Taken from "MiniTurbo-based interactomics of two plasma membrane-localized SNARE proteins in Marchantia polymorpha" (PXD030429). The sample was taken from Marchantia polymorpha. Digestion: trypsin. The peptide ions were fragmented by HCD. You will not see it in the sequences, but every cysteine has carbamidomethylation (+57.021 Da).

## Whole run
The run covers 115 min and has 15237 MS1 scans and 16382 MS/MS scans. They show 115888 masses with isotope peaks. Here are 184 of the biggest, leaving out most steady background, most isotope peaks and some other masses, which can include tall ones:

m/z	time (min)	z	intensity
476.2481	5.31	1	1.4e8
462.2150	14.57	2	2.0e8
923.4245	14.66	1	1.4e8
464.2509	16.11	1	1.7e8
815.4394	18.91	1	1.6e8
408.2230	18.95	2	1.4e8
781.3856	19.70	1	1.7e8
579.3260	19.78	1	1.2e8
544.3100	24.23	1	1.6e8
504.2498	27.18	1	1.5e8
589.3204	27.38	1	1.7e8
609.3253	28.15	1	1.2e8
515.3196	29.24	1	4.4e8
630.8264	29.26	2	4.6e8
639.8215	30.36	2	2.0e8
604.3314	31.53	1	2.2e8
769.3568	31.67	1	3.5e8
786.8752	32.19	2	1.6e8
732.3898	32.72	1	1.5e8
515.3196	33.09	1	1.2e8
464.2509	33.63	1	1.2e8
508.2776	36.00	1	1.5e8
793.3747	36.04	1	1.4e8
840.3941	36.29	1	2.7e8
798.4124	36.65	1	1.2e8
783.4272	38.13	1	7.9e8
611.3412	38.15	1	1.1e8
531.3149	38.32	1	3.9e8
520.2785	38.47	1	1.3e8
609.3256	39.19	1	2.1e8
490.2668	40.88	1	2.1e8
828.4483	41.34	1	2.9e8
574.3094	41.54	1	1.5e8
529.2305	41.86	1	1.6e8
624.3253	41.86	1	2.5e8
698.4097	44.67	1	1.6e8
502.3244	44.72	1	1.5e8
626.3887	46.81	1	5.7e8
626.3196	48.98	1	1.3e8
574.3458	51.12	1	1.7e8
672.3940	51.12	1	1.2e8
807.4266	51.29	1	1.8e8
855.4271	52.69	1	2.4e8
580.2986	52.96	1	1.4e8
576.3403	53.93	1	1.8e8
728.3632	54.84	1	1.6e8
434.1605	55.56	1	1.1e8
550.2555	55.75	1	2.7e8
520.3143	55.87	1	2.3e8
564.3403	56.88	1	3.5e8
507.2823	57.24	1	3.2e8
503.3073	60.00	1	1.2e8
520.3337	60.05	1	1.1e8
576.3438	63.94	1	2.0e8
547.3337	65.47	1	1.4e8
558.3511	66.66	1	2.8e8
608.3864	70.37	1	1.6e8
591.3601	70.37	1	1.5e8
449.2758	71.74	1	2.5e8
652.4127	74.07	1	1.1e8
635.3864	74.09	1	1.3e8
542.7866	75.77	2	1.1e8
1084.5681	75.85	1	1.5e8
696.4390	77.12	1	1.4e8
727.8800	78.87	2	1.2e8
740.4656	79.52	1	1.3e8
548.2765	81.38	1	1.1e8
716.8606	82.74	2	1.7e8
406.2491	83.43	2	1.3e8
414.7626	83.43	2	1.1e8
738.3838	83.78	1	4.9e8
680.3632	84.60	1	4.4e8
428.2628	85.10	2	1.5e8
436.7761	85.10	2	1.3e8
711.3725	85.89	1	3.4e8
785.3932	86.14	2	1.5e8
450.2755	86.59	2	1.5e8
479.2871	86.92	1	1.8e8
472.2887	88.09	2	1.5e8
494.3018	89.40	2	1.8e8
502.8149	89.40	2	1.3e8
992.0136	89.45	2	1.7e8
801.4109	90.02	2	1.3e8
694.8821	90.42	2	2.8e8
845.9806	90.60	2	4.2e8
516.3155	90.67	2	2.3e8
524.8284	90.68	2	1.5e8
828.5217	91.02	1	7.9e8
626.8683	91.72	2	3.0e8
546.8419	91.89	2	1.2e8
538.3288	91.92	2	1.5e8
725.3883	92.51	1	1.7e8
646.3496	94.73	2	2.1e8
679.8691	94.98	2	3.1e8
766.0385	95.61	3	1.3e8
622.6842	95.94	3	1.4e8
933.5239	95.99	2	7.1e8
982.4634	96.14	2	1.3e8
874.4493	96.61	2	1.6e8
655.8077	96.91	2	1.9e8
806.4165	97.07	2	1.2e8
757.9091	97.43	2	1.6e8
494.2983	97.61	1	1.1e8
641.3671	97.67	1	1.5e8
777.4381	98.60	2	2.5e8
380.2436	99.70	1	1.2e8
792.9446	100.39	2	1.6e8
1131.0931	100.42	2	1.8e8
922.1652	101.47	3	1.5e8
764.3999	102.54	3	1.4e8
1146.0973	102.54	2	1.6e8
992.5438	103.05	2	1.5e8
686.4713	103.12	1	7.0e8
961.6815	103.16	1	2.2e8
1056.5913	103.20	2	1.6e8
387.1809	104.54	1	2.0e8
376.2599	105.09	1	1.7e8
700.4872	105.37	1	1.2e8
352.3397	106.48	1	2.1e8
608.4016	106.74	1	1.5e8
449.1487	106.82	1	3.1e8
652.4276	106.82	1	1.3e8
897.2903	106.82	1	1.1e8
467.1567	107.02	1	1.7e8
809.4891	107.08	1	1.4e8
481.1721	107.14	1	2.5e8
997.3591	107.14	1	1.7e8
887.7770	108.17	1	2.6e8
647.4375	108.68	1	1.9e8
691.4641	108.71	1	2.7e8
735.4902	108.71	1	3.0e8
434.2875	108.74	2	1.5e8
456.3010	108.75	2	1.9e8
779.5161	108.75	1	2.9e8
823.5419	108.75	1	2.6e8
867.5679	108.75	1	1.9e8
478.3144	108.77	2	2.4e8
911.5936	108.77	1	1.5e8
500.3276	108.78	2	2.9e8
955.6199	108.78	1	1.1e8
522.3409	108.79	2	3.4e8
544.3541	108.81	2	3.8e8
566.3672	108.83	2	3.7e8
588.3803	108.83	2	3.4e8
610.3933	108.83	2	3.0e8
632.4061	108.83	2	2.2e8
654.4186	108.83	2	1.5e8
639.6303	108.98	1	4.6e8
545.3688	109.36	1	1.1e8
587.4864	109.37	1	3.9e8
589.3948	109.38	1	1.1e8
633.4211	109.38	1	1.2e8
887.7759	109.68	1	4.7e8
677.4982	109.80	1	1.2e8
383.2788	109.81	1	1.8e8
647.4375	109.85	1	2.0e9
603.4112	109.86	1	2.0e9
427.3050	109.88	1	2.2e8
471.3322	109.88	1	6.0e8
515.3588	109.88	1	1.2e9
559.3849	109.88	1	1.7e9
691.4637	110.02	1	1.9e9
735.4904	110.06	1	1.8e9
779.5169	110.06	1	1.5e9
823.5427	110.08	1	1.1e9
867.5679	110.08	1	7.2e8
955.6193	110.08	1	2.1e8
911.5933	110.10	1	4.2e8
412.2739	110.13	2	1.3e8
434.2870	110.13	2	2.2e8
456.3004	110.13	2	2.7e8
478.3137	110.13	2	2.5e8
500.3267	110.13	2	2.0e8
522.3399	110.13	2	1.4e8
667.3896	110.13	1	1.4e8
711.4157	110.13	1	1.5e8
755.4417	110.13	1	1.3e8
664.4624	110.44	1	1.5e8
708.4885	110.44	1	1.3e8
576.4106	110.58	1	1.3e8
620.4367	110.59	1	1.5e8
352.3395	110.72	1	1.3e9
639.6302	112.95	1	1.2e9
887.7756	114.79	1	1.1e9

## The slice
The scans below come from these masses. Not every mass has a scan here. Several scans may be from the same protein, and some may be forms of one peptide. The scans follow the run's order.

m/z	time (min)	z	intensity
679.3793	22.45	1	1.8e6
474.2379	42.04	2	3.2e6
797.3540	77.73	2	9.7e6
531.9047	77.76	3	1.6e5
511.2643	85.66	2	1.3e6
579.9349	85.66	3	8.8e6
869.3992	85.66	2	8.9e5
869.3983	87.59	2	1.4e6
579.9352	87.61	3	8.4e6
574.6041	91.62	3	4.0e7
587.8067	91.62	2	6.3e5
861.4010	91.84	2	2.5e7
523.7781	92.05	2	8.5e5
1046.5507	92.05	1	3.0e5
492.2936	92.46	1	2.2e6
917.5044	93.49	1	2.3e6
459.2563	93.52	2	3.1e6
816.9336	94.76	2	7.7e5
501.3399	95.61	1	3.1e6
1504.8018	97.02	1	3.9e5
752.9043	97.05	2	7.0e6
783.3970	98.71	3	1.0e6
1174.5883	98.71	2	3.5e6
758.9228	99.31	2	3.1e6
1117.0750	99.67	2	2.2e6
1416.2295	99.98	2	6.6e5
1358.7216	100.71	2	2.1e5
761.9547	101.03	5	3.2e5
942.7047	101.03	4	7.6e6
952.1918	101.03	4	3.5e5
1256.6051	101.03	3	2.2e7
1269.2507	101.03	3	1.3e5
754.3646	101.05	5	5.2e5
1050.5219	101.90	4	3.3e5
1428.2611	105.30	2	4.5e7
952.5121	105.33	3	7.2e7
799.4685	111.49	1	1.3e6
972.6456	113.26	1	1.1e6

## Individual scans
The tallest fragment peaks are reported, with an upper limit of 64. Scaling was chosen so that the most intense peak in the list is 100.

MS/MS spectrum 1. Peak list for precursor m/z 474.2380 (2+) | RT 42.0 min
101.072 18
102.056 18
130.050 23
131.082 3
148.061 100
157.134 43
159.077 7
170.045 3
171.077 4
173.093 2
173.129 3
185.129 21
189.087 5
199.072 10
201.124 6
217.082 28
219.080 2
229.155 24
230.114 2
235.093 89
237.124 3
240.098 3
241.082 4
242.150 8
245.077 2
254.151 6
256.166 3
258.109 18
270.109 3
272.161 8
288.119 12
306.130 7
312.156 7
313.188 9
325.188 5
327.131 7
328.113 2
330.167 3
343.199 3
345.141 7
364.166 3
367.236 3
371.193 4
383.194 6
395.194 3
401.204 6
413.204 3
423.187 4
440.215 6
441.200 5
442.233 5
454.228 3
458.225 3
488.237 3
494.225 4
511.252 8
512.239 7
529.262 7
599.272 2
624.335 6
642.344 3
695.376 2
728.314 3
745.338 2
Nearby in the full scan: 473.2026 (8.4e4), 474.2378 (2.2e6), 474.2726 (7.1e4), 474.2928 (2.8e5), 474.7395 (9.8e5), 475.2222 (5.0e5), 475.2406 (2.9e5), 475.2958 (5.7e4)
Peak annotations: y1 +E 148.061 | y2 +S 235.093 | y3 +A 306.130 | b2 +AL 185.129 | b3 +Q 313.188 | b4 +E 442.233 | b5 +S 529.262 | b6 +L 642.344 | y1-H2O 130.050 | y2-H2O 217.082 | y3-H2O 288.119 | y4-H2O 401.204 | y5-H2O 488.237 | y7-H2O 745.338 | b5-H2O 511.252 | b5-NH3 512.239 | b6-H2O 624.335 | b7-H2O 695.376 | a2 157.134 | int AS-CO 131.082 | int AS 159.077 | int SL-CO 173.129 | int SL 201.124 | int QE-CO 230.114 | int QE-H2O 240.098 | int LQ 242.150 | int SLA-H2O 254.151 | int QE 258.109 | int SLA 272.161 | int ESL-H2O 312.156 | int QES-H2O 327.131 | int ESL 330.167 | int QES 345.141 | int LQE 371.193 | int LQES 458.225 | immonium Q 101.072 | immonium E 102.056
First choice: ALQESLASE
Probability correct: 99%
Protein: F-ATPase gamma subunit (Mp_5g19870, A0AAF6BK76)

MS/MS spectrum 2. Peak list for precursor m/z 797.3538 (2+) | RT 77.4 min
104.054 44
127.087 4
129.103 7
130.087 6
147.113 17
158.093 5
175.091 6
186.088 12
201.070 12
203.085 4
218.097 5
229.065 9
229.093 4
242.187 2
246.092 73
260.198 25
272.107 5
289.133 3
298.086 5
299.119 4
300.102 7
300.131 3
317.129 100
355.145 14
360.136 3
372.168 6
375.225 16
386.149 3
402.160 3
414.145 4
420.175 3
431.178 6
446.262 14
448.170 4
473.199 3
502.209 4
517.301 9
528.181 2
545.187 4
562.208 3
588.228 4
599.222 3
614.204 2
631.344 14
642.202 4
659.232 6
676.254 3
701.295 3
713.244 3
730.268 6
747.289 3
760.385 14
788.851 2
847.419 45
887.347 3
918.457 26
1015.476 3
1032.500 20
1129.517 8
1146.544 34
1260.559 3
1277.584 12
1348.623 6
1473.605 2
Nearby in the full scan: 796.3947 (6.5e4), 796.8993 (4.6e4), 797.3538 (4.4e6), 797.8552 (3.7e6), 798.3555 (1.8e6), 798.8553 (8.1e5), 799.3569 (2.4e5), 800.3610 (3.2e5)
Peak annotations: y1 +K 147.113 | y2 +L 260.198 | y3 +D 375.225 | y4 +A 446.262 | y5 +A 517.301 | y6 +N 631.344 | y7 +E 760.385 | y8 +S 847.419 | y9 +A 918.457 | y10 +N 1032.500 | y11 +N 1146.544 | y12 +M 1277.584 | y13 +A 1348.623 | b2 +MN 246.092 | b3 +A 317.129 | b4 +M 448.170 | b5 +N 562.208 | b6 +N 676.254 | b7 +A 747.289 | y1-H2O 129.103 | y1-NH3 130.087 | y2-H2O 242.187 | y10-NH3 1015.476 | y11-NH3 1129.517 | y12-NH3 1260.559 | b2-NH3 229.065 | b3-H2O 299.119 | b3-NH3 300.102 | b5-NH3 545.187 | b6-NH3 659.232 | b7-NH3 730.268 | a2 218.097 | a3 289.133 | a4 420.175 | int NA-CO 158.093 | int AM-CO 175.091 | int NA 186.088 | int AM 203.085 | int NN 229.093 | int NNA 300.131 | int MNN 360.136 | int NASE 402.160 | immonium M 104.054
First choice: MNAMNNASENAADLK
Probability correct: 99%
Protein: F-ATPase gamma subunit (Mp_5g19870, A0AAF6BK76)

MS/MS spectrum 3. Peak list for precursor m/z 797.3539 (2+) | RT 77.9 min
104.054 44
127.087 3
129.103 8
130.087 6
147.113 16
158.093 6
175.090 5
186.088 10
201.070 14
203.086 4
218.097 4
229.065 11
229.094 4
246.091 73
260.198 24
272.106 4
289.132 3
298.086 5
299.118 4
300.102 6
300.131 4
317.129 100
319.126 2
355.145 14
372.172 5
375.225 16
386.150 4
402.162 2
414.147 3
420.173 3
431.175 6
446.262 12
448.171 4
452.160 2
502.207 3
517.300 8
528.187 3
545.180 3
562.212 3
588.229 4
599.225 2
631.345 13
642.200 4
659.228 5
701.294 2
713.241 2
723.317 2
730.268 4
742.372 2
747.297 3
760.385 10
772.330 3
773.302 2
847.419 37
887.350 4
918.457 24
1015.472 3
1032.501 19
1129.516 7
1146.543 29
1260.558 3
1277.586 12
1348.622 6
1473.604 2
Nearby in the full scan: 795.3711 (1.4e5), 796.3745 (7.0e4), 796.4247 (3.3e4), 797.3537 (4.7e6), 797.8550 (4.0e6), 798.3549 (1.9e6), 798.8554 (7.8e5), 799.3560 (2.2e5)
The same precursor as scan 2. The peaks in common include that scan's y6, y7, y8, y9, y10, y11, y12 and y13.
Peak annotations: y1 +K 147.113 | y2 +L 260.198 | y3 +D 375.225 | y4 +A 446.262 | y5 +A 517.300 | y6 +N 631.345 | y7 +E 760.385 | y8 +S 847.419 | y9 +A 918.457 | y10 +N 1032.501 | y11 +N 1146.543 | y12 +M 1277.586 | y13 +A 1348.622 | b2 +MN 246.091 | b3 +A 317.129 | b4 +M 448.171 | b5 +N 562.212 | b7 +NA 747.297 | y1-H2O 129.103 | y1-NH3 130.087 | y7-H2O 742.372 | y10-NH3 1015.472 | y11-NH3 1129.516 | y12-NH3 1260.558 | y14-NH3^2 723.317 | b2-NH3 229.065 | b3-H2O 299.118 | b3-NH3 300.102 | b6-NH3 659.228 | b7-NH3 730.268 | a2 218.097 | a3 289.132 | a4 420.173 | int NA-CO 158.093 | int AM-CO 175.090 | int NA 186.088 | int AM 203.086 | int NN 229.094 | int NNA 300.131 | int NASE 402.162 | int NAMN 431.175 | immonium M 104.054
First choice: MNAMNNASENAADLK
Probability correct: 99%
Protein: F-ATPase gamma subunit (Mp_5g19870, A0AAF6BK76)

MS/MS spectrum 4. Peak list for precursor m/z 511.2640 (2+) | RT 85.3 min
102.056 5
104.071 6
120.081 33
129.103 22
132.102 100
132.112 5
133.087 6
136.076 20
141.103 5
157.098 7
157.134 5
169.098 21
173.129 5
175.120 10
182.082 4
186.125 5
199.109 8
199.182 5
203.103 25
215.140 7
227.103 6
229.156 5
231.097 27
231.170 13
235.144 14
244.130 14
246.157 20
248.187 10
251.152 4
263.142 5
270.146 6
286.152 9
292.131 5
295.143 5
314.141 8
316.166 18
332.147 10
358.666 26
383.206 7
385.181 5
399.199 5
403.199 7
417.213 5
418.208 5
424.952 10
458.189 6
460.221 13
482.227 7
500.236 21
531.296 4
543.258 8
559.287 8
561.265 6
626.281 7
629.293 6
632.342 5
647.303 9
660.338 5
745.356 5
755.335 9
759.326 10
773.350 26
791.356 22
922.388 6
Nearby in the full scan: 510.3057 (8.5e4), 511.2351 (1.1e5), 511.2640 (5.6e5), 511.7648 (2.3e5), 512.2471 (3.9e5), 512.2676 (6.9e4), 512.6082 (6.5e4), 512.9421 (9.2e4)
Peak annotations: y1 +L 132.102 | y2 +V 231.170 | b2 +TE 231.097 | b3 +T 332.147 | b5 +PA 500.236 | b6 +F 647.303 | b8 +SG 791.356 | b5-H2O 482.227 | b6-H2O 629.293 | b8-H2O 773.350 | a2 203.103 | int GV-CO 129.103 | int PA-CO 141.103 | int GV 157.098 | int PA 169.098 | int TP 199.109 | int SGV 244.130 | int TPA 270.146 | int FSG 292.131 | int PAF 316.166 | int PAFS 403.199 | int TPAF 417.213 | int PAFSG 460.221 | int PAFSGV 559.287 | immonium E 102.056 | immonium F 120.081
First choice: TETPAFSGVL
Probability correct: 99%
Protein: F-ATPase gamma subunit (Mp_5g19870, A0AAF6BK76)

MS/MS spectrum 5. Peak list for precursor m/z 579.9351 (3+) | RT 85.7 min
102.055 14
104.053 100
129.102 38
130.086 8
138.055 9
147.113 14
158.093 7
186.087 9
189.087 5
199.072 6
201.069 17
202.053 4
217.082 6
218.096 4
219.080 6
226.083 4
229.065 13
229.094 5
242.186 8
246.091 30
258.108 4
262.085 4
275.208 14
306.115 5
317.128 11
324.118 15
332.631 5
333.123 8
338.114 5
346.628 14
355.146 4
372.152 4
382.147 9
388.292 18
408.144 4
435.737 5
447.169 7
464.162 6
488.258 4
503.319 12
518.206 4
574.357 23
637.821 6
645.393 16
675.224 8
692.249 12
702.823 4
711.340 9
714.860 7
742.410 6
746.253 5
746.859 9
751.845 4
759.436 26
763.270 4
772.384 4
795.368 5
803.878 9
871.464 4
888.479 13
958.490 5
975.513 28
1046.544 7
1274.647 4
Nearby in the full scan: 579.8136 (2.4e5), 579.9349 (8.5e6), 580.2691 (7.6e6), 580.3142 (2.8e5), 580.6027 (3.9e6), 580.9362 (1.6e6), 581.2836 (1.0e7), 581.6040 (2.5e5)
Against scan 3, the neutral mass is about 144.09 Da heavier. The peaks in common include scan 3's b2, b3 and y1.
Peak annotations: y1 +K 147.113 | y2 +K 275.208 | y3 +L 388.292 | y4 +D 503.319 | y5 +A 574.357 | y6 +A 645.393 | y7 +N 759.436 | y8 +E 888.479 | y9 +S 975.513 | y9^2 488.258 | y10 +A 1046.544 | y12^2 +NN 637.821 | y13^2 +M(+15.99) 711.340 | y14^2 +A 746.859 | y15^2 +N 803.878 | b2 +MN 246.091 | b3 +A 317.128 | b4 +M(+15.99) 464.162 | b6 +NN 692.249 | y1-H2O 129.102 | y1-NH3 130.086 | y7-NH3 742.410 | y8-H2O^2 435.737 | y9-NH3 958.490 | y13-NH3^2 702.823 | y14-CH4SO^2 714.860 | y15-NH3^2 795.368 | b2-NH3 229.065 | b6-NH3 675.224 | b7-NH3 746.253 | a2 218.096 | int NA-CO 158.093 | int NA 186.087 | int SE-CO 189.087 | int SE-H2O 199.072 | int SE 217.082 | int AM(+15.99) 219.080 | int NN 229.094 | int LK 242.186 | int AAD 258.108 | int M(+15.99)N 262.085 | int NAM(+15.99) 333.123 | int NAAD 372.152 | int NAM(+15.99)N 447.169 | immonium E 102.055 | immonium M 104.053
First choice: MNAM(+15.99)NNASENAADLKK
Probability correct: 99%
Protein: F-ATPase gamma subunit (Mp_5g19870, A0AAF6BK76)

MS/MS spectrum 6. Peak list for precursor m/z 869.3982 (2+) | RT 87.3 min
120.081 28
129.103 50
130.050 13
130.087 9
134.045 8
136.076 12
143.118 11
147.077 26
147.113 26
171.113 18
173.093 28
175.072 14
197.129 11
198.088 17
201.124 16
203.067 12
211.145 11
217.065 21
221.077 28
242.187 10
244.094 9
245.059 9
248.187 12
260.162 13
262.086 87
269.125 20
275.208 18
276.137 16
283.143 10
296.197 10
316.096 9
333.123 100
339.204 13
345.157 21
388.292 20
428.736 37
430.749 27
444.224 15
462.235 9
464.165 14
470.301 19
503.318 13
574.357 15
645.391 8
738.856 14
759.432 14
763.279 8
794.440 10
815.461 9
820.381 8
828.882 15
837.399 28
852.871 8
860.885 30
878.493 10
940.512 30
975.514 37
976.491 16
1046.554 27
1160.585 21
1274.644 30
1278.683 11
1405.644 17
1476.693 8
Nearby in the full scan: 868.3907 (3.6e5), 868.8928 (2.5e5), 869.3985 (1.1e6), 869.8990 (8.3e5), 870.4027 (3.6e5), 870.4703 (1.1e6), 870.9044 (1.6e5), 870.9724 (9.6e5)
The same neutral mass as scan 5, at another charge, but 2 min later. A modification may sit on another residue here, which would move the fragments between the two sites. Recurring here: scan 5's y2, y3, y4, y5, y6, y7, y9 and y10.
Peak annotations: y1 +K 147.113 | y2 +K 275.208 | y3 +L 388.292 | y4 +D 503.318 | y5 +A 574.357 | y6 +A 645.391 | y7 +N 759.432 | y9 +SE 975.514 | y10 +A 1046.554 | y11 +N 1160.585 | y12 +N 1274.644 | y14 +AM 1476.693 | y14^2 738.856 | b2 +M(+15.99)N 262.086 | b3 +A 333.123 | b4 +M 464.165 | b7 +NNA 763.279 | y1-H2O 129.103 | y1-NH3 130.087 | b2-CH4SO 198.088 | b2-NH3 245.059 | b3-CH4SO 269.125 | b3-NH3 316.096 | p-CH4SO^2 837.399 | p-NH3^2 860.885 | int LK 242.187 | int EN 244.094
First choice: M(+15.99)NAMNNASENAADLKK
Probability correct: 99%
Protein: F-ATPase gamma subunit (Mp_5g19870, A0AAF6BK76)

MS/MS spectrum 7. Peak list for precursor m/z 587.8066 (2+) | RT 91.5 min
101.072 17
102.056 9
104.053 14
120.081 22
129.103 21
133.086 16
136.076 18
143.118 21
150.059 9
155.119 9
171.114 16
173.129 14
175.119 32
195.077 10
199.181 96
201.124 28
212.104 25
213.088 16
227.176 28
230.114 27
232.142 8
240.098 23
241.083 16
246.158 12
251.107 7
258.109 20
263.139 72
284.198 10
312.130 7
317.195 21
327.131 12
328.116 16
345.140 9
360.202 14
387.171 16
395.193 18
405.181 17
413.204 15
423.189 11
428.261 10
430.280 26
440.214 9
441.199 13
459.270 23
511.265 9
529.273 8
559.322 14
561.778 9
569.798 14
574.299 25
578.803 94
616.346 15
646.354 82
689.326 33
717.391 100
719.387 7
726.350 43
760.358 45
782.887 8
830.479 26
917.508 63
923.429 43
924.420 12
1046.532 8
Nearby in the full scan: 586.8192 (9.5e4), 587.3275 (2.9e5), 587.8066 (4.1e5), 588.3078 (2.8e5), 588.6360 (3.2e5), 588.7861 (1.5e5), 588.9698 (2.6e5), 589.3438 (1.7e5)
Peak annotations: y1 +R 175.119 | y2 +A 246.158 | y3 +A 317.195 | y4 +L 430.280 | y5 +E 559.322 | y6 +S 646.354 | y7 +A 717.391 | y8 +L 830.479 | y9 +S 917.508 | b2 +QE 258.109 | b3 +S 345.140 | b2-H2O 240.098 | b2-NH3 241.083 | b3-H2O 327.131 | b3-NH3 328.116 | b4-H2O 440.214 | b4-NH3 441.199 | a1 101.072 | a2 230.114 | p-H2O^2 578.803 | int SL-CO 173.129 | int SL 201.124 | immonium E 102.056
First choice: QESLASELAAR
Probability correct: 99%
Protein: F-ATPase gamma subunit (Mp_5g19870, A0AAF6BK76)

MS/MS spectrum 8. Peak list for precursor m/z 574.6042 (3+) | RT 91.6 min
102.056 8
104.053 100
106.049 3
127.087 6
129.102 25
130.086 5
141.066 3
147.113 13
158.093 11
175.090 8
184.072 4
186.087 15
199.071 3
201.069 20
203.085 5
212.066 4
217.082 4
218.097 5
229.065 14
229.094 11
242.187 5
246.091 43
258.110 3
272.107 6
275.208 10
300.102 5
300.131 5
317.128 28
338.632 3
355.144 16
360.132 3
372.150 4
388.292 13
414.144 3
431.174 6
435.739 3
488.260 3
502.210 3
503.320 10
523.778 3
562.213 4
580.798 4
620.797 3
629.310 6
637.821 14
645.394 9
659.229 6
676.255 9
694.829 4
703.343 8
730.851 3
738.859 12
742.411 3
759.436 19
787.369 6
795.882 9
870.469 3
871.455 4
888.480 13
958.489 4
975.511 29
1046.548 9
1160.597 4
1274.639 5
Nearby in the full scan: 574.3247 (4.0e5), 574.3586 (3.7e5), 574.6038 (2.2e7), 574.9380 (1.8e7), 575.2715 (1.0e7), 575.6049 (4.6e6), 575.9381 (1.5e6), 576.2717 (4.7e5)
Relative to scan 6, this peptide measures about 15.99 Da lighter. The peaks in common include that scan's y4, y6, y7, y9, y10, y11, y12 and y14^2. Moved by the same mass: scan 6's b2 to 246.091, b3 to 317.128.
Peak annotations: y1 +K 147.113 | y2 +K 275.208 | y3 +L 388.292 | y4 +D 503.320 | y6 +AA 645.394 | y7 +N 759.436 | y8 +E 888.480 | y9 +S 975.511 | y9^2 488.260 | y10 +A 1046.548 | y10^2 523.778 | y11 +N 1160.597 | y11^2 580.798 | y12 +N 1274.639 | y12^2 637.821 | y13^2 +M 703.343 | y14^2 +A 738.859 | y15^2 +N 795.882 | b2 +MN 246.091 | b3 +A 317.128 | b5 +MN 562.213 | b6 +N 676.255 | y1-H2O 129.102 | y1-NH3 130.086 | y7-NH3 742.411 | y8-H2O 870.469 | y8-NH3 871.455 | y8-H2O^2 435.739 | y9-NH3 958.489 | y12-NH3^2 629.310 | y13-NH3^2 694.829 | y15-NH3^2 787.369 | b2-NH3 229.065 | b3-NH3 300.102 | b6-NH3 659.229 | a2 218.097 | int NA-CO 158.093 | int AM-CO 175.090 | int NA 186.087 | int SE-H2O 199.071 | int AM 203.085 | int SE 217.082 | int NN 229.094 | int LK 242.187 | int AAD 258.110 | int NNA 300.131 | int MNN 360.132 | int NAAD 372.150 | int NAMN 431.174 | immonium E 102.056 | immonium M 104.053
First choice: MNAMNNASENAADLKK
Probability correct: 99%
Protein: F-ATPase gamma subunit (Mp_5g19870, A0AAF6BK76)

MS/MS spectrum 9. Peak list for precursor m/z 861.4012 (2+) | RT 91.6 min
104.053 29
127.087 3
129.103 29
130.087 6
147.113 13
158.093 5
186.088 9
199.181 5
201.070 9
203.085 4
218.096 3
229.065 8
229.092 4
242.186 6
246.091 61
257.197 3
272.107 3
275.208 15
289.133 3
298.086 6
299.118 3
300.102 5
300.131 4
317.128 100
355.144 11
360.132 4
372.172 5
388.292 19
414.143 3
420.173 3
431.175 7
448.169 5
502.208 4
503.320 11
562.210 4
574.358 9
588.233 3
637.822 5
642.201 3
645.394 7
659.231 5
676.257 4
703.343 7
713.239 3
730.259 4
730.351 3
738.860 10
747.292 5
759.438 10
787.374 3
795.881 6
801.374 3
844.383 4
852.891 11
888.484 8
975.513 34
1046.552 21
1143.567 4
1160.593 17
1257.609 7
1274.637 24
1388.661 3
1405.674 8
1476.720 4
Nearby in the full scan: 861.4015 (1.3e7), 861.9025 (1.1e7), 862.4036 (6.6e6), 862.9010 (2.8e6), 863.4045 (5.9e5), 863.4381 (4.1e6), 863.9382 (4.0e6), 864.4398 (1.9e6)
The same neutral mass as scan 8, at another charge and at about the same time. The peaks in common include that scan's y9, y10, y11, y12, y12^2, y13^2, y14^2 and y15^2.
Peak annotations: y1 +K 147.113 | y2 +K 275.208 | y3 +L 388.292 | y4 +D 503.320 | y5 +A 574.358 | y6 +A 645.394 | y7 +N 759.438 | y8 +E 888.484 | y9 +S 975.513 | y10 +A 1046.552 | y11 +N 1160.593 | y12 +N 1274.637 | y12^2 637.822 | y13 +M 1405.674 | y13^2 703.343 | y14 +A 1476.720 | y14^2 738.860 | y15^2 +N 795.881 | b2 +MN 246.091 | b3 +A 317.128 | b4 +M 448.169 | b5 +N 562.210 | b6 +N 676.257 | b7 +A 747.292 | y1-H2O 129.103 | y1-NH3 130.087 | y2-H2O 257.197 | y11-NH3 1143.567 | y12-NH3 1257.609 | y13-NH3 1388.661 | y14-NH3^2 730.351 | y15-NH3^2 787.374 | b2-NH3 229.065 | b3-H2O 299.118 | b3-NH3 300.102 | b6-NH3 659.231 | a2 218.096 | a3 289.133 | a4 420.173 | p-NH3^2 852.891 | int NA-CO 158.093 | int NA 186.088 | int AM 203.085 | int NN 229.092 | int LK 242.186 | int NNA 300.131 | int MNN 360.132 | int NAMN 431.175 | immonium M 104.053
First choice: MNAMNNASENAADLKK
Probability correct: 99%
Protein: F-ATPase gamma subunit (Mp_5g19870, A0AAF6BK76)

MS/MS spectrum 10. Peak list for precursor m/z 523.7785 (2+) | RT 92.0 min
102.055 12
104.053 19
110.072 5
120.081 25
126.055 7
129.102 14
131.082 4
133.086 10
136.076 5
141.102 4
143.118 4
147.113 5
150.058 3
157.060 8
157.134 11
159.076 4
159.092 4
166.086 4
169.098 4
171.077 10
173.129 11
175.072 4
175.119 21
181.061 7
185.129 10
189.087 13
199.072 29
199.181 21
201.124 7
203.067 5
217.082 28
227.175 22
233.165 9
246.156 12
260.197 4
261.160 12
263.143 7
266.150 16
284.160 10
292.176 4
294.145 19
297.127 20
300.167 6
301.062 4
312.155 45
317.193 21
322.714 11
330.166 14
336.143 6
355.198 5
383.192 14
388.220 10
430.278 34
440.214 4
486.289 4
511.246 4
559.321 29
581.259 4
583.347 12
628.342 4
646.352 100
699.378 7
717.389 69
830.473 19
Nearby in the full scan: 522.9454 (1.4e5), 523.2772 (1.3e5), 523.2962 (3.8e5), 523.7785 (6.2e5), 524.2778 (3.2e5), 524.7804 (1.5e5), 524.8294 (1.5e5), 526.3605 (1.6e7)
Against scan 7, the neutral mass is about 128.06 Da lighter. The peaks in common include that scan's y1, y2, y3, y4, y5, y6, y7 and y8. Shifted by that mass: that scan's b3 to 217.082 (b2 here).
Peak annotations: y1 +R 175.119 | y2 +A 246.156 | y3 +A 317.193 | y4 +L 430.278 | y5 +E 559.321 | y6 +S 646.352 | y7 +A 717.389 | y8 +L 830.473 | b2 +ES 217.082 | b3 +L 330.166 | y3-NH3 300.167 | y6-H2O 628.342 | y7-H2O 699.378 | b2-H2O 199.072 | b3-H2O 312.155 | b4-H2O 383.192 | a1 102.055 | a2 189.087 | int AS-CO 131.082 | int LA-CO 157.134 | int AS 159.076 | int SL-CO 173.129 | int LA 185.129 | int SL 201.124
First choice: ESLASELAAR
Probability correct: 99%
Protein: F-ATPase gamma subunit (Mp_5g19870, A0AAF6BK76)

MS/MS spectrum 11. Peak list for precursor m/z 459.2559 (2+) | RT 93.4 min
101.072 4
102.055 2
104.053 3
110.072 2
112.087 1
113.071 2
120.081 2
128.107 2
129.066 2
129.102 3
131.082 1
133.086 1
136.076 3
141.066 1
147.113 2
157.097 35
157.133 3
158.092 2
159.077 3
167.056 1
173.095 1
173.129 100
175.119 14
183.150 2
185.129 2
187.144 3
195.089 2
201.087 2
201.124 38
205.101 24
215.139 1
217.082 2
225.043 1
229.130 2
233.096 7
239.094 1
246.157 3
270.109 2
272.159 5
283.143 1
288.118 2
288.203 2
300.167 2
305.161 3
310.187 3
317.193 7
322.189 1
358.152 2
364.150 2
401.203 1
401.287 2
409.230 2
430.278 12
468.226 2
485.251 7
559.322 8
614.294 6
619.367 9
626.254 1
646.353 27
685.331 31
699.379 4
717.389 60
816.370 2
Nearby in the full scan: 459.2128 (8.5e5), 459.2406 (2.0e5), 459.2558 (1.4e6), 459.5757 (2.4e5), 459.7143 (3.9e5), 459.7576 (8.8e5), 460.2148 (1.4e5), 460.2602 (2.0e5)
Relative to scan 10, this peptide measures about 129.05 Da lighter. The peaks in common include scan 10's y1, y2, y3, y4, y5, y6 and y7. Moved by the same mass: scan 10's b3 to 201.124 (b2 here).
Peak annotations: y1 +R 175.119 | y2 +A 246.157 | y3 +A 317.193 | y4 +L 430.278 | y5 +E 559.322 | y6 +S 646.353 | y7 +A 717.389 | b2 +SL 201.124 | b3 +A 272.159 | y1-NH3 158.092 | y2-NH3 229.130 | y3-NH3 300.167 | y7-H2O 699.379 | a2 173.129 | int AS-CO 131.082 | int AS-H2O 141.066 | int LA-CO 157.133 | int AS 159.077 | int LA 185.129 | int SE 217.082 | int ASE-H2O 270.109 | int ASE 288.118 | int LASE 401.203 | immonium E 102.055 | immonium R-NH3 112.087
First choice: SLASELAAR
Probability correct: 99%
Protein: F-ATPase gamma subunit (Mp_5g19870, A0AAF6BK76)

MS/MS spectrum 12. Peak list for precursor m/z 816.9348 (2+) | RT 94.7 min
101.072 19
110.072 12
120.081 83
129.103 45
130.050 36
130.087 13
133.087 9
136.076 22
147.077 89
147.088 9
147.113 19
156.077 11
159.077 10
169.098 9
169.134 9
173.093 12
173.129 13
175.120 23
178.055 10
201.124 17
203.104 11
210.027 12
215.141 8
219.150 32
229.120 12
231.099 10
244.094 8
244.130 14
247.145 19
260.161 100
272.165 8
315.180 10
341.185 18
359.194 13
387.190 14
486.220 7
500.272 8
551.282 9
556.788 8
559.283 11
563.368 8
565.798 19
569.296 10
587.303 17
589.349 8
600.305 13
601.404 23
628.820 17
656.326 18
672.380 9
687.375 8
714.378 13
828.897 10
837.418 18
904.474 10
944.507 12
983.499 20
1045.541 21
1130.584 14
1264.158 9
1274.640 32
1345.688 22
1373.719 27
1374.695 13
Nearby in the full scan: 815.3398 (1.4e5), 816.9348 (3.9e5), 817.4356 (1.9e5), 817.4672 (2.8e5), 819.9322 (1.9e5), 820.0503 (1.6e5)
Peak annotations: y1 +Q 147.077 | y2 +L 260.161 | b2 +EV 229.120 | b6 714.378 | b10 1130.584 | b10^2 565.798 | b12 +SG 1274.640 | b13 +V 1373.719 | y1-NH3 130.050 | b10-H2O^2 556.788 | b11-H2O^2 600.305 | b12-H2O^2 628.820 | a2 201.124 | int PA 169.098 | int TE-CO 203.104 | int TE 231.099 | int SGV 244.130 | immonium Q 101.072 | immonium F 120.081
First choice: EVVRTETPAFSGVLQ
Probability correct: 95%
Could also be: VEVRTETPAFSGVLQ - 5%
Protein: F-ATPase gamma subunit (Mp_5g19870, A0AAF6BK76)

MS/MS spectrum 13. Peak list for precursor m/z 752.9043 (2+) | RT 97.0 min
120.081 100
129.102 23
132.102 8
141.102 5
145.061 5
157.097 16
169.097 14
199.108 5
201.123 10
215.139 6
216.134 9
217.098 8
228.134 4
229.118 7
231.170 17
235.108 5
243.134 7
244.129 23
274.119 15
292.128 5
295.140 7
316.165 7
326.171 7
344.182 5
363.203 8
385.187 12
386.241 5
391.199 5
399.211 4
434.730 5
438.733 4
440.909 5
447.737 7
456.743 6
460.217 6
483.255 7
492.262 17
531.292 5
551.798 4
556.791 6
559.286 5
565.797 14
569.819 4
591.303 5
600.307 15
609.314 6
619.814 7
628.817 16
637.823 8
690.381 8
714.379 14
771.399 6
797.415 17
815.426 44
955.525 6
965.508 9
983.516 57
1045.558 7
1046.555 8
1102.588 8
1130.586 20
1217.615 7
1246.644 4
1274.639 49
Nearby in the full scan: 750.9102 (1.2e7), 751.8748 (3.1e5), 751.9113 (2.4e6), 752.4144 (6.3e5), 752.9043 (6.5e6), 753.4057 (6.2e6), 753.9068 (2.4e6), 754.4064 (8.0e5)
Compared with scan 12, the neutral mass is about 128.06 Da lighter. Recurring here: that scan's b2, b6, b10, b10^2 and b12. Moved by the same mass: scan 12's y2 to 132.102 (y1 here).
Peak annotations: y1 +L 132.102 | y2 +V 231.170 | y7 690.381 | b2 +EV 229.118 | b6 714.379 | b7 +T 815.426 | b8^2 +P 456.743 | b9 +A 983.516 | b9^2 492.262 | b10 +F 1130.586 | b10^2 565.797 | b11 +S 1217.615 | b11^2 609.314 | b12 +G 1274.639 | b12^2 637.823 | b7-H2O 797.415 | b7-H2O^2 399.211 | b8-H2O^2 447.737 | b9-H2O 965.508 | b9-H2O^2 483.255 | b10-H2O^2 556.791 | b11-H2O^2 600.307 | b12-H2O^2 628.817 | a2 201.123 | a9 955.525 | a10 1102.588 | a12 1246.644 | int GV-CO 129.102 | int PA-CO 141.102 | int SG 145.061 | int GV 157.097 | int PA 169.097 | int TP 199.108 | int FS-H2O 217.098 | int FS 235.108 | int SGV 244.129 | int FSG-H2O 274.119 | int FSG 292.128 | int PAF 316.165 | int FSGV 391.199 | int PAFSG 460.217 | int PAFSGV 559.286 | immonium F 120.081
First choice: EVVRTETPAFSGVL
Probability correct: 99%
Protein: F-ATPase gamma subunit (Mp_5g19870, A0AAF6BK76)

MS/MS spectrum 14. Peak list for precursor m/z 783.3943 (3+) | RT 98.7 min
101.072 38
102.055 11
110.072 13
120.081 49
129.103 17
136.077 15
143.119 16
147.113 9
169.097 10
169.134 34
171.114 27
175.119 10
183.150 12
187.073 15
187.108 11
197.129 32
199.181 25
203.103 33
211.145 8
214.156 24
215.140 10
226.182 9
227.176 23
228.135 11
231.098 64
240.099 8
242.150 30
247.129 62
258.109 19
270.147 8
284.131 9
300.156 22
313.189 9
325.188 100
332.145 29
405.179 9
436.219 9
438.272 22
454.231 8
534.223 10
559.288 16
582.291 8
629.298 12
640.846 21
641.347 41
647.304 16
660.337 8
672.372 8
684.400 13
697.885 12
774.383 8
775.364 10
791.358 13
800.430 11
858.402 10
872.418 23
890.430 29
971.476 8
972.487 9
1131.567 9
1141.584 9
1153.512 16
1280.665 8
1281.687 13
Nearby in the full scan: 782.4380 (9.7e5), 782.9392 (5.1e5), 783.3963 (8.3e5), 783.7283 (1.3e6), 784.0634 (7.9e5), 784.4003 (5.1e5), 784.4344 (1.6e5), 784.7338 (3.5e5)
Compared with scan 4, this peptide measures about 1326.65 Da heavier. The peaks in common include scan 4's b2, b3, b6 and b8.
Peak annotations: y2 +LD 247.129 | y6 684.400 | b2 +TE 231.098 | b3 +T 332.145 | b6 +PAF 647.304 | b8 +SG 791.358 | b9 +V 890.430 | b11 +LQ 1131.567 | b6-H2O 629.298 | b9-H2O 872.418 | a2 203.103 | int TPA 270.147 | int PVQ 325.188 | int QFE 405.179 | int PVQI 438.272 | int QEPV 454.231 | int FEQE 534.223 | int PAFSGV 559.288 | immonium Q 101.072 | immonium E 102.055 | immonium F 120.081
First choice: TETPAFSGVLQFEQEPVQILD
Probability correct: 90%
Protein: F-ATPase gamma subunit (Mp_5g19870, A0AAF6BK76)

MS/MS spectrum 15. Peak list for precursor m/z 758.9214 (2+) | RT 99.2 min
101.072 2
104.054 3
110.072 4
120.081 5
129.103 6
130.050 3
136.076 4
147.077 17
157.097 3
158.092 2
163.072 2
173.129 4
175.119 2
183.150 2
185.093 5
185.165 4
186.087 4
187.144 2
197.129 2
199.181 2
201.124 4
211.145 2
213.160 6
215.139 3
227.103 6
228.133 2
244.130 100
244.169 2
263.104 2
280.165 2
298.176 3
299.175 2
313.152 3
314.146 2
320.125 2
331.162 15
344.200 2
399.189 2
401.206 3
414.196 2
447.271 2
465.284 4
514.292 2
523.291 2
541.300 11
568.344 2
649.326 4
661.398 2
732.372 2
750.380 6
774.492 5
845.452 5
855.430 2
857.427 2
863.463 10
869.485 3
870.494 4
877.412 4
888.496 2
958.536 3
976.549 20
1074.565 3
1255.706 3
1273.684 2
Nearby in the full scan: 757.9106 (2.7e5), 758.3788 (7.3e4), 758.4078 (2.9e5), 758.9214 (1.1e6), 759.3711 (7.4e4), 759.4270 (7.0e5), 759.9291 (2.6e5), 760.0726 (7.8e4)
Peak annotations: y1 +Q 147.077 | y2 +P 244.130 | y3 +S 331.162 | y5 +PL 541.300 | b4 399.189 | b6 +IH 649.326 | b7 +T 750.380 | b8 +L 863.463 | b9 +L 976.549 | y1-NH3 130.050 | y2-NH3 227.103 | y3-H2O 313.152 | y5-H2O 523.291 | b7-H2O 732.372 | b8-H2O 845.452 | b9-H2O 958.536 | b12-H2O 1255.706 | int SP-CO 157.097 | int LS-CO 173.129 | int LP-CO 183.150 | int SP 185.093 | int VI-CO 185.165 | int TL-CO 187.144 | int PV 197.129 | int LS 201.124 | int LP 211.145 | int VI 213.160 | int TL 215.139 | int PLS-H2O 280.165 | int PLS 298.176 | int PVIH 447.271 | int IHTL 465.284 | immonium Q 101.072 | immonium H 110.072
First choice: SDPVIHTLLPLSPQ
Probability correct: 99%
Protein: F-ATPase gamma subunit (Mp_5g19870, A0AAF6BK76)

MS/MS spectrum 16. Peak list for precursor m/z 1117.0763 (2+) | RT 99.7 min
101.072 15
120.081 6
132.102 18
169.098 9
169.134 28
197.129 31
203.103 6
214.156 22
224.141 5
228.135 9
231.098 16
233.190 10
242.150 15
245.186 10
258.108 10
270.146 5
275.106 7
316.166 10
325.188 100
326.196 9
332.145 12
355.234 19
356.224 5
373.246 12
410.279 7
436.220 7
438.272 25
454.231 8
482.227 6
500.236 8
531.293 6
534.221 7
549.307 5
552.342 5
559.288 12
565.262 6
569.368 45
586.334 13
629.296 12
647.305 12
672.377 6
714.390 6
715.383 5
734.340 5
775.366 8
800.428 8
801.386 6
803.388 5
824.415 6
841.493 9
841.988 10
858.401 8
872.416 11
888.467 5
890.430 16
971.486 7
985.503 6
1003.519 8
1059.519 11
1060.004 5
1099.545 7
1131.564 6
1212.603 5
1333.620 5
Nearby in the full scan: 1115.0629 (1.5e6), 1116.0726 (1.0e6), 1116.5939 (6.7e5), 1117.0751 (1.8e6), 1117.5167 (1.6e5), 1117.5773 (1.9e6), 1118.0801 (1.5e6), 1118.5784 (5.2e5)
Against scan 14, the neutral mass is about 115.02 Da lighter. The peaks in common include that scan's b2, b3, b6, b9 and b11. Moved by the same mass: that scan's y2 to 132.102 (y1 here), y6 to 569.368 (y5 here).
Peak annotations: y1 +L 132.102 | y2 +I 245.186 | y3 +Q 373.246 | y5 +PV 569.368 | b2 +TE 231.098 | b3 +T 332.145 | b5 +PA 500.236 | b6 +F 647.305 | b7 +S 734.340 | b9 +GV 890.430 | b10 +L 1003.519 | b11 +Q 1131.564 | y3-H2O 355.234 | y3-NH3 356.224 | y5-NH3 552.342 | b5-H2O 482.227 | b6-H2O 629.296 | b9-H2O 872.416 | b10-H2O 985.503 | a2 203.103 | int TPA 270.146 | int PAF 316.166 | int PVQ 325.188 | int PVQI 438.272 | int QEPV 454.231 | int FEQE 534.221 | int PAFSGV 559.288 | immonium Q 101.072 | immonium F 120.081
First choice: TETPAFSGVLQFEQEPVQIL
Probability correct: 99%
Protein: F-ATPase gamma subunit (Mp_5g19870, A0AAF6BK76)

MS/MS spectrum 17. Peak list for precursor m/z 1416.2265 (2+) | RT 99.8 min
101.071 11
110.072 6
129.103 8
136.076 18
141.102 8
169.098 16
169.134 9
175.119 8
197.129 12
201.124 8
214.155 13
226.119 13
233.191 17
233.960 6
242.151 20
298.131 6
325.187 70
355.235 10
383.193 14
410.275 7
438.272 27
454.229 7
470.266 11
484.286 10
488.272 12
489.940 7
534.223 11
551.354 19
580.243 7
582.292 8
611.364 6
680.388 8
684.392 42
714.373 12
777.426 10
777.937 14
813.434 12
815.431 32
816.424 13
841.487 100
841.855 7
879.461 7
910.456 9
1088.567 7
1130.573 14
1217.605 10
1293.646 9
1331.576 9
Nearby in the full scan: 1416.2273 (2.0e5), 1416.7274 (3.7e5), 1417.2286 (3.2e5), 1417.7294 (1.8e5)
Against scan 14, the neutral mass is about 483.28 Da heavier. Recurring here: scan 14's y6. Moved by the same mass: that scan's b2 to 714.373 (b6 here), b3 to 815.431 (b7 here), b6 to 1130.573 (b10 here).
Peak annotations: y4 488.272 | y6 +PV 684.392 | y7 +E 813.434 | b4 484.286 | b6 +TE 714.373 | b7 +T 815.431 | b10 +PAF 1130.573 | b11 +S 1217.605 | y4-H2O 470.266 | y23-NH3^2 1293.646 | a2 201.124 | int PVQ 325.187 | int QIL 355.235 | int PVQI 438.272 | int QEPV 454.229 | int PVQIL 551.354 | immonium Q 101.071
First choice: EVVRTETPAFSGVLQFEQEPVQILD
Probability correct: 90%
Protein: F-ATPase gamma subunit (Mp_5g19870, A0AAF6BK76)

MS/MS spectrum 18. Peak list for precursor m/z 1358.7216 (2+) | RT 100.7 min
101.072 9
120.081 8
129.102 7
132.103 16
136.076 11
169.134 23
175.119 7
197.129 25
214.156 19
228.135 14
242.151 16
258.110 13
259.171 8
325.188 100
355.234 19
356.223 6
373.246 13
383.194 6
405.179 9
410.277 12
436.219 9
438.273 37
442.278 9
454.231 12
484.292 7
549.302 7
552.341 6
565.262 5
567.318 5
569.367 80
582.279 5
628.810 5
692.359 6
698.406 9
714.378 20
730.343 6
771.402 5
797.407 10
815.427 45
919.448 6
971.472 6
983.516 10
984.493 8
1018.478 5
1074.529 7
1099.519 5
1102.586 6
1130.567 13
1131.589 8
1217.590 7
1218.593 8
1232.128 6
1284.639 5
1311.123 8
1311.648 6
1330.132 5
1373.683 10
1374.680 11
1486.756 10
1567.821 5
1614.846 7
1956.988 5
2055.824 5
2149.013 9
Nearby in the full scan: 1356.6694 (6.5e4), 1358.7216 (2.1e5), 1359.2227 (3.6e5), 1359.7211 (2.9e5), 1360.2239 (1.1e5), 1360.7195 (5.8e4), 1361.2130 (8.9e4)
Relative to scan 17, this peptide measures about 115.01 Da lighter. Recurring here: that scan's b4, b6, b7 and b10.
Peak annotations: y1 +L 132.103 | y3 +QI 373.246 | y5 +PV 569.367 | y6 +E 698.406 | y9 +FEQ 1102.586 | b4 484.292 | b6 +TE 714.378 | b7 +T 815.427 | b9 +PA 983.516 | b10 +F 1130.567 | b13 +SGV 1373.683 | b15 +LQ 1614.846 | b19^2 1074.529 | y3-H2O 355.234 | y3-NH3 356.223 | y5-NH3 552.341 | b5-H2O 567.318 | b7-H2O 797.407 | b12-H2O^2 628.810 | b23-NH3^2 1284.639 | int PVQ 325.188 | int QFE 405.179 | int PVQI 438.273 | int QEPV 454.231 | immonium Q 101.072 | immonium F 120.081 | b13+i 1374.680
First choice: EVVRTETPAFSGVLQFEQEPVQIL
Probability correct: 90%
Protein: F-ATPase gamma subunit (Mp_5g19870, A0AAF6BK76)

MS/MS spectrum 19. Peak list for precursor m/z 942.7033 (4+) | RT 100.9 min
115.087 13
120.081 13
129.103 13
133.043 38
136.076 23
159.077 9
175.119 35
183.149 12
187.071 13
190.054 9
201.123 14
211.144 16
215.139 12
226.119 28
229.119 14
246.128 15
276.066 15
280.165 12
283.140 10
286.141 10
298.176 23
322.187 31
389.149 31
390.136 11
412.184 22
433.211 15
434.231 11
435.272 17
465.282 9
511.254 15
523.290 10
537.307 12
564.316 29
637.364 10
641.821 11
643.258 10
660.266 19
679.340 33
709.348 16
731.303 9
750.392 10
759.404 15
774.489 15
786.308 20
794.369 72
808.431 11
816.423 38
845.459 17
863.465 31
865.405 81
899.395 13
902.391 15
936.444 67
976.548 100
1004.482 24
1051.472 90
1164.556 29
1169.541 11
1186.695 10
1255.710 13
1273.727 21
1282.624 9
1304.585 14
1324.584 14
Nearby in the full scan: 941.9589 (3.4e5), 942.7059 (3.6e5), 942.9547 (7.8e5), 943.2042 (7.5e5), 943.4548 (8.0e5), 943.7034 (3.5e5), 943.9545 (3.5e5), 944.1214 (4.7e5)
Peak annotations: y1 +R 175.119 | y2 +F 322.187 | y3 +L 435.272 | y4 +E 564.316 | y5 +D 679.340 | y6 +D 794.369 | y7 +A 865.405 | y7^2 433.211 | y8 +A 936.444 | y9 +D 1051.472 | y10 +L 1164.556 | y11 +C 1324.584 | b8 863.465 | b9 +L 976.548 | b10^2 +P 537.307 | b11 +L 1186.695 | b12 +S 1273.727 | b12^2 637.364 | b8-H2O 845.459 | b12-H2O 1255.710 | int GT 159.077 | int LP-CO 183.149 | int GE 187.071 | int LS 201.123 | int LP 211.144 | int TL 215.139 | int PQ 226.119 | int EV 229.119 | int CD 276.066 | int PLS-H2O 280.165 | int PQG 283.140 | int GEV 286.141 | int PLS 298.176 | int EVC 389.149 | int PQGE 412.184 | int IHTL 465.282 | int PQGEV 511.254 | int PLSPQ 523.290 | immonium F 120.081 | immonium C(cam) 133.043
First choice: SDPVIHTLLPLSPQGEVCDINGTCLDAADDELFR
Probability correct: 99%
Protein: F-ATPase gamma subunit (Mp_5g19870, A0AAF6BK76)

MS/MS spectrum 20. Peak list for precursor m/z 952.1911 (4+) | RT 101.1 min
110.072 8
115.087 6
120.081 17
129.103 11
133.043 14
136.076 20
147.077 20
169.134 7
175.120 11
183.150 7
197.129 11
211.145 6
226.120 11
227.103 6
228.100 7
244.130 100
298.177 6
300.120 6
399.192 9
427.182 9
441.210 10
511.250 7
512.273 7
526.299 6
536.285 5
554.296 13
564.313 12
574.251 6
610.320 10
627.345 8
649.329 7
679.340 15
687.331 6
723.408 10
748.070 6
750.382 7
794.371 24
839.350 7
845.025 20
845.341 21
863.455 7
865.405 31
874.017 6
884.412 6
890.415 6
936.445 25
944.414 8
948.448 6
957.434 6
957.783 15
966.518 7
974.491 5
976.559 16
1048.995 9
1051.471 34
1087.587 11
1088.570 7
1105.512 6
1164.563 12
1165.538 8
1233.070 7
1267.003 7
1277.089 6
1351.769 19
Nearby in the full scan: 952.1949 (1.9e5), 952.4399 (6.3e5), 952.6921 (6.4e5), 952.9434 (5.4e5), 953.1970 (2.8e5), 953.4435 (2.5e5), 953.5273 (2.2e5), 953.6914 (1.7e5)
Relative to scan 19, the neutral mass is about 37.95 Da heavier. Recurring here: that scan's y1, y4, y5, y6, y7, y8, y9 and y10.
Peak annotations: y1 +R 175.120 | y4 +ELF 564.313 | y5 +D 679.340 | y6 +D 794.371 | y7 +A 865.405 | y8 +A 936.445 | y9 +D 1051.471 | y10 +L 1164.563 | y22^2 1267.003 | b3 +SDP 300.120 | b4 +V 399.192 | b5 +I 512.273 | b6 +H 649.329 | b7 +T 750.382 | b8 +L 863.455 | b9 +L 976.559 | b19^2 1048.995 | b20^2 +I 1105.512 | b23-NH3^2 1233.070 | int PLS 298.177 | immonium H 110.072 | immonium F 120.081 | immonium C(cam) 133.043
First choice: SDPVIHTLLPLSPQGEVCDINGTCLDAADDELFR with a calcium ion in place of two protons (+37.947 Da) (unlocalised)
Probability correct: 90%
Protein: F-ATPase gamma subunit (Mp_5g19870, A0AAF6BK76)

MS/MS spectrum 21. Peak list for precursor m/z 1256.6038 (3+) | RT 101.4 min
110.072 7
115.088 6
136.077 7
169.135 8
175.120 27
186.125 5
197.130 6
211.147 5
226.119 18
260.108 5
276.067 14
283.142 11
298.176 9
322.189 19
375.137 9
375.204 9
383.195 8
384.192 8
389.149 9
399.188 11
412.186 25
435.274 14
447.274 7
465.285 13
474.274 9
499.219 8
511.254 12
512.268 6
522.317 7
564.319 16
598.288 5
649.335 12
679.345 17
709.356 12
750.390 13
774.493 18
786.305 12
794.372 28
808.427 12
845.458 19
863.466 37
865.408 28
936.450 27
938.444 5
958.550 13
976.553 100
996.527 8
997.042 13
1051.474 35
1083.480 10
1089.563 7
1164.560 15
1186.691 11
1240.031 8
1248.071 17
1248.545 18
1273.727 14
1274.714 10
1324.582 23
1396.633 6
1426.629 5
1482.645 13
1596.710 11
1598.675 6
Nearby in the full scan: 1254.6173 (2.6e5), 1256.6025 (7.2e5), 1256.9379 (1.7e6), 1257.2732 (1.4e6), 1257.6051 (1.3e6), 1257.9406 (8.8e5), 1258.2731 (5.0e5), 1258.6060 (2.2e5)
The same neutral mass as scan 19, at another charge. Recurring here: that scan's y4, y5, y6, y7, y8, y9, y10 and y11.
Peak annotations: y1 +R 175.120 | y2 +F 322.189 | y3 +L 435.274 | y4 +E 564.319 | y5 +D 679.345 | y6 +D 794.372 | y7 +A 865.408 | y8 +A 936.450 | y9 +D 1051.474 | y10 +L 1164.560 | y11 +C 1324.582 | y13 +GT 1482.645 | y14 +N 1596.710 | y25^2 1396.633 | b4 399.188 | b5 +I 512.268 | b6 +H 649.335 | b7 +T 750.390 | b8 +L 863.466 | b9 +L 976.553 | b11 +PL 1186.691 | b12 +S 1273.727 | b8-H2O 845.458 | b9-H2O 958.550 | int PV-CO 169.135 | int PV 197.130 | int LP 211.147 | int PQ 226.119 | int VC 260.108 | int CD 276.067 | int PQG 283.142 | int PLS 298.176 | int VCD 375.137 | int EVC 389.149 | int PQGE 412.186 | int PVIH 447.274 | int IHTL 465.285 | int PQGEV 511.254 | immonium H 110.072
First choice: SDPVIHTLLPLSPQGEVCDINGTCLDAADDELFR
Probability correct: 99%
Protein: F-ATPase gamma subunit (Mp_5g19870, A0AAF6BK76)

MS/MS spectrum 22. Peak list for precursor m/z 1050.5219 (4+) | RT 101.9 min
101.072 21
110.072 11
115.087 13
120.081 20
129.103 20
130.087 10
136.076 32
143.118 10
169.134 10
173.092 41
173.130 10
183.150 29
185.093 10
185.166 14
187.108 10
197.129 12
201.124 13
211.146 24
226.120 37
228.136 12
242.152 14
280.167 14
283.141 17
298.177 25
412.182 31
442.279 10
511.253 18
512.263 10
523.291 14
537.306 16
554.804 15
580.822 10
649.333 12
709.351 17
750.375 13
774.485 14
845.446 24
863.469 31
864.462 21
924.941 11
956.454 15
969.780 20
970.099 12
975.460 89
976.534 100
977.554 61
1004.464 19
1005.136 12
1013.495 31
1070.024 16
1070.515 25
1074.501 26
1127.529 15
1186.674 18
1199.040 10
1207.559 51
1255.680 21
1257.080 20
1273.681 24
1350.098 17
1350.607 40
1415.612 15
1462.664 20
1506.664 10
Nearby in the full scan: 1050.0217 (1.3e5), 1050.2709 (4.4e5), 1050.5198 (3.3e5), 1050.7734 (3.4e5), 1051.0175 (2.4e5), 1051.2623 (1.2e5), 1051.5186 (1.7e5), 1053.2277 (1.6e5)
Peak annotations: y9^2 554.804 | y17^2 956.454 | y18^2 +N 1013.495 | y19^2 +I 1070.024 | y20^2 +D 1127.529 | y21^2 +C 1207.559 | y22^2 +V 1257.080 | y24^2 +GE 1350.098 | y26^2 +PQ 1462.664 | y26^3 975.460 | y27^3 +S 1004.464 | y29^3 +PL 1074.501 | b5 512.263 | b6 +H 649.333 | b7 +T 750.375 | b8 +L 863.469 | b9 +L 976.534 | b10^2 +P 537.306 | b11 +L 1186.674 | y1-H2O 129.103 | y1-NH3 130.087 | y21-NH3^2 1199.040 | b8-H2O 845.446 | b12-H2O 1255.680 | int PV-CO 169.134 | int LS-CO 173.130 | int SP 185.093 | int PV 197.129 | int LS 201.124 | int PQ 226.120 | int IN 228.136 | int PLS-H2O 280.167 | int PQG 283.141 | int PLS 298.177 | int PQGE 412.182 | int PQGEV 511.253 | immonium Q 101.072 | immonium H 110.072 | immonium F 120.081 | y24^2+i 1350.607
First choice: SDPVIHTLLPLSPQGEVCDINGTCLDAADDELFRLSTK selected as M+2
Probability correct: 90%
Protein: F-ATPase gamma subunit (Mp_5g19870, A0AAF6BK76)

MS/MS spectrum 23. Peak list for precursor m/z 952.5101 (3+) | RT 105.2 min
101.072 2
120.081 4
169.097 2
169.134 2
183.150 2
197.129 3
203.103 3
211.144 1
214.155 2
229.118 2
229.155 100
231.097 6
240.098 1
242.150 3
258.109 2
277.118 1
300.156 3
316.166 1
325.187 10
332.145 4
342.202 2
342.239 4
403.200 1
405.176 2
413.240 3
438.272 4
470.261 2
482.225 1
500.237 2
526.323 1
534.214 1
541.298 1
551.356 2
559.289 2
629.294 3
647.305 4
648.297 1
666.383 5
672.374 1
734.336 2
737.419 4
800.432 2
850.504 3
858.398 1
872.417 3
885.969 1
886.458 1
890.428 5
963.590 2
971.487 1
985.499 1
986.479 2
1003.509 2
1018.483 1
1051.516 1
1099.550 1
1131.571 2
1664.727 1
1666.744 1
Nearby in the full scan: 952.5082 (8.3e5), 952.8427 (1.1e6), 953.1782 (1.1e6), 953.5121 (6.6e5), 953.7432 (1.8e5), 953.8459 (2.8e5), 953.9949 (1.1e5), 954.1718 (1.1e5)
Against scan 14, the neutral mass is about 507.35 Da heavier. Recurring here: scan 14's b2, b3, b6, b9 and b11.
Peak annotations: y2 +PL 229.155 | y3 +L 342.239 | b2 +TE 231.097 | b3 +T 332.145 | b5 +PA 500.237 | b6 +F 647.305 | b7 +S 734.336 | b9 +GV 890.428 | b10 +L 1003.509 | b11 +Q 1131.571 | y2-H2O 211.144 | b5-H2O 482.225 | b6-H2O 629.294 | b9-H2O 872.417 | b10-H2O 985.499 | a2 203.103 | int PA 169.097 | int PV-CO 169.134 | int PV 197.129 | int LQ-CO 214.155 | int LD 229.118 | int EQ-H2O 240.098 | int LQ 242.150 | int EQ 258.109 | int FE 277.118 | int LDA 300.156 | int PAF 316.166 | int PVQ 325.187 | int ILD 342.202 | int PAFS 403.200 | int QFE 405.176 | int ILDA 413.240 | int PVQI 438.272 | int QILD 470.261 | int PVQIL 551.356 | int PAFSGV 559.289 | int PVQILD 666.383 | immonium Q 101.072 | immonium F 120.081
First choice: TETPAFSGVLQFEQEPVQILDALLPL
Probability correct: 90%
Protein: F-ATPase gamma subunit (Mp_5g19870, A0AAF6BK76)

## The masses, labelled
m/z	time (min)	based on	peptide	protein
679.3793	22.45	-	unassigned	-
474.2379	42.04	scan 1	ALQESLASE	F-ATPase gamma subunit (A0AAF6BK76)
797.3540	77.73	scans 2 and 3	MNAMNNASENAADLK	F-ATPase gamma subunit (A0AAF6BK76)
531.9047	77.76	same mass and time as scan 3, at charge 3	MNAMNNASENAADLK	F-ATPase gamma subunit (A0AAF6BK76)
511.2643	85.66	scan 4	TETPAFSGVL	F-ATPase gamma subunit (A0AAF6BK76)
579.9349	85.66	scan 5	MNAM(+15.99)NNASENAADLKK	F-ATPase gamma subunit (A0AAF6BK76)
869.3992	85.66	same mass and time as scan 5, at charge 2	MNAM(+15.99)NNASENAADLKK	F-ATPase gamma subunit (A0AAF6BK76)
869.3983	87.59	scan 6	M(+15.99)NAMNNASENAADLKK	F-ATPase gamma subunit (A0AAF6BK76)
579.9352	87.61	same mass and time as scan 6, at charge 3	M(+15.99)NAMNNASENAADLKK	F-ATPase gamma subunit (A0AAF6BK76)
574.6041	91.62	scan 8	MNAMNNASENAADLKK	F-ATPase gamma subunit (A0AAF6BK76)
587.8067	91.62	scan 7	QESLASELAAR	F-ATPase gamma subunit (A0AAF6BK76)
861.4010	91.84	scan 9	MNAMNNASENAADLKK	F-ATPase gamma subunit (A0AAF6BK76)
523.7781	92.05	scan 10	ESLASELAAR	F-ATPase gamma subunit (A0AAF6BK76)
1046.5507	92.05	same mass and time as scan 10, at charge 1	ESLASELAAR	F-ATPase gamma subunit (A0AAF6BK76)
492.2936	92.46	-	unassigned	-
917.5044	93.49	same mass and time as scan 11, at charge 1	SLASELAAR	F-ATPase gamma subunit (A0AAF6BK76)
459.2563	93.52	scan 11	SLASELAAR	F-ATPase gamma subunit (A0AAF6BK76)
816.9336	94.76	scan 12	EVVRTETPAFSGVLQ	F-ATPase gamma subunit (A0AAF6BK76)
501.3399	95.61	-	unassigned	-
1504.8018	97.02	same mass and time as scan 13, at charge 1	EVVRTETPAFSGVL	F-ATPase gamma subunit (A0AAF6BK76)
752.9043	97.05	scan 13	EVVRTETPAFSGVL	F-ATPase gamma subunit (A0AAF6BK76)
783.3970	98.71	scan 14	TETPAFSGVLQFEQEPVQILD	F-ATPase gamma subunit (A0AAF6BK76)
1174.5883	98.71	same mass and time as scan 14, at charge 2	TETPAFSGVLQFEQEPVQILD	F-ATPase gamma subunit (A0AAF6BK76)
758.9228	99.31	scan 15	SDPVIHTLLPLSPQ	F-ATPase gamma subunit (A0AAF6BK76)
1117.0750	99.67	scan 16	TETPAFSGVLQFEQEPVQIL	F-ATPase gamma subunit (A0AAF6BK76)
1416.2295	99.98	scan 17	EVVRTETPAFSGVLQFEQEPVQILD	F-ATPase gamma subunit (A0AAF6BK76)
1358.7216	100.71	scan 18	EVVRTETPAFSGVLQFEQEPVQIL	F-ATPase gamma subunit (A0AAF6BK76)
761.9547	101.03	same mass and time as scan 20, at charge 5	SDPVIHTLLPLSPQGEVCDINGTCLDAADDELFR and a calcium ion in place of two protons (+37.947 Da), position not fixed by the fragments	F-ATPase gamma subunit (A0AAF6BK76)
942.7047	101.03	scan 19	SDPVIHTLLPLSPQGEVCDINGTCLDAADDELFR	F-ATPase gamma subunit (A0AAF6BK76)
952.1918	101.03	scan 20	SDPVIHTLLPLSPQGEVCDINGTCLDAADDELFR with a calcium ion in place of two protons (+37.947 Da) (unlocalised)	F-ATPase gamma subunit (A0AAF6BK76)
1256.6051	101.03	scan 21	SDPVIHTLLPLSPQGEVCDINGTCLDAADDELFR	F-ATPase gamma subunit (A0AAF6BK76)
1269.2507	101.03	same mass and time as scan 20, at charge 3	SDPVIHTLLPLSPQGEVCDINGTCLDAADDELFR and a calcium ion in place of two protons (+37.947 Da), position not fixed by the fragments	F-ATPase gamma subunit (A0AAF6BK76)
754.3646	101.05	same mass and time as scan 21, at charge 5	SDPVIHTLLPLSPQGEVCDINGTCLDAADDELFR	F-ATPase gamma subunit (A0AAF6BK76)
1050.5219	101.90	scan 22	SDPVIHTLLPLSPQGEVCDINGTCLDAADDELFRLSTK selected as M+2	F-ATPase gamma subunit (A0AAF6BK76)
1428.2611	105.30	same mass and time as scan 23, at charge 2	TETPAFSGVLQFEQEPVQILDALLPL	F-ATPase gamma subunit (A0AAF6BK76)
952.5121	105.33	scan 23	TETPAFSGVLQFEQEPVQILDALLPL	F-ATPase gamma subunit (A0AAF6BK76)
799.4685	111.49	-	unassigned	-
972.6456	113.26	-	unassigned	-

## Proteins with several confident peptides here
- Scans 1, 2, 3, 4, 5, 6, 7, 8, 9, 10, 11, 12, 13, 14, 15, 16, 17, 18, 19, 20, 21, 22 and 23: 17 peptides of F-ATPase gamma subunit (Mp_5g19870, A0AAF6BK76). These scans cover residues 243-280, 289-318 and 327-355 of its 384 residues.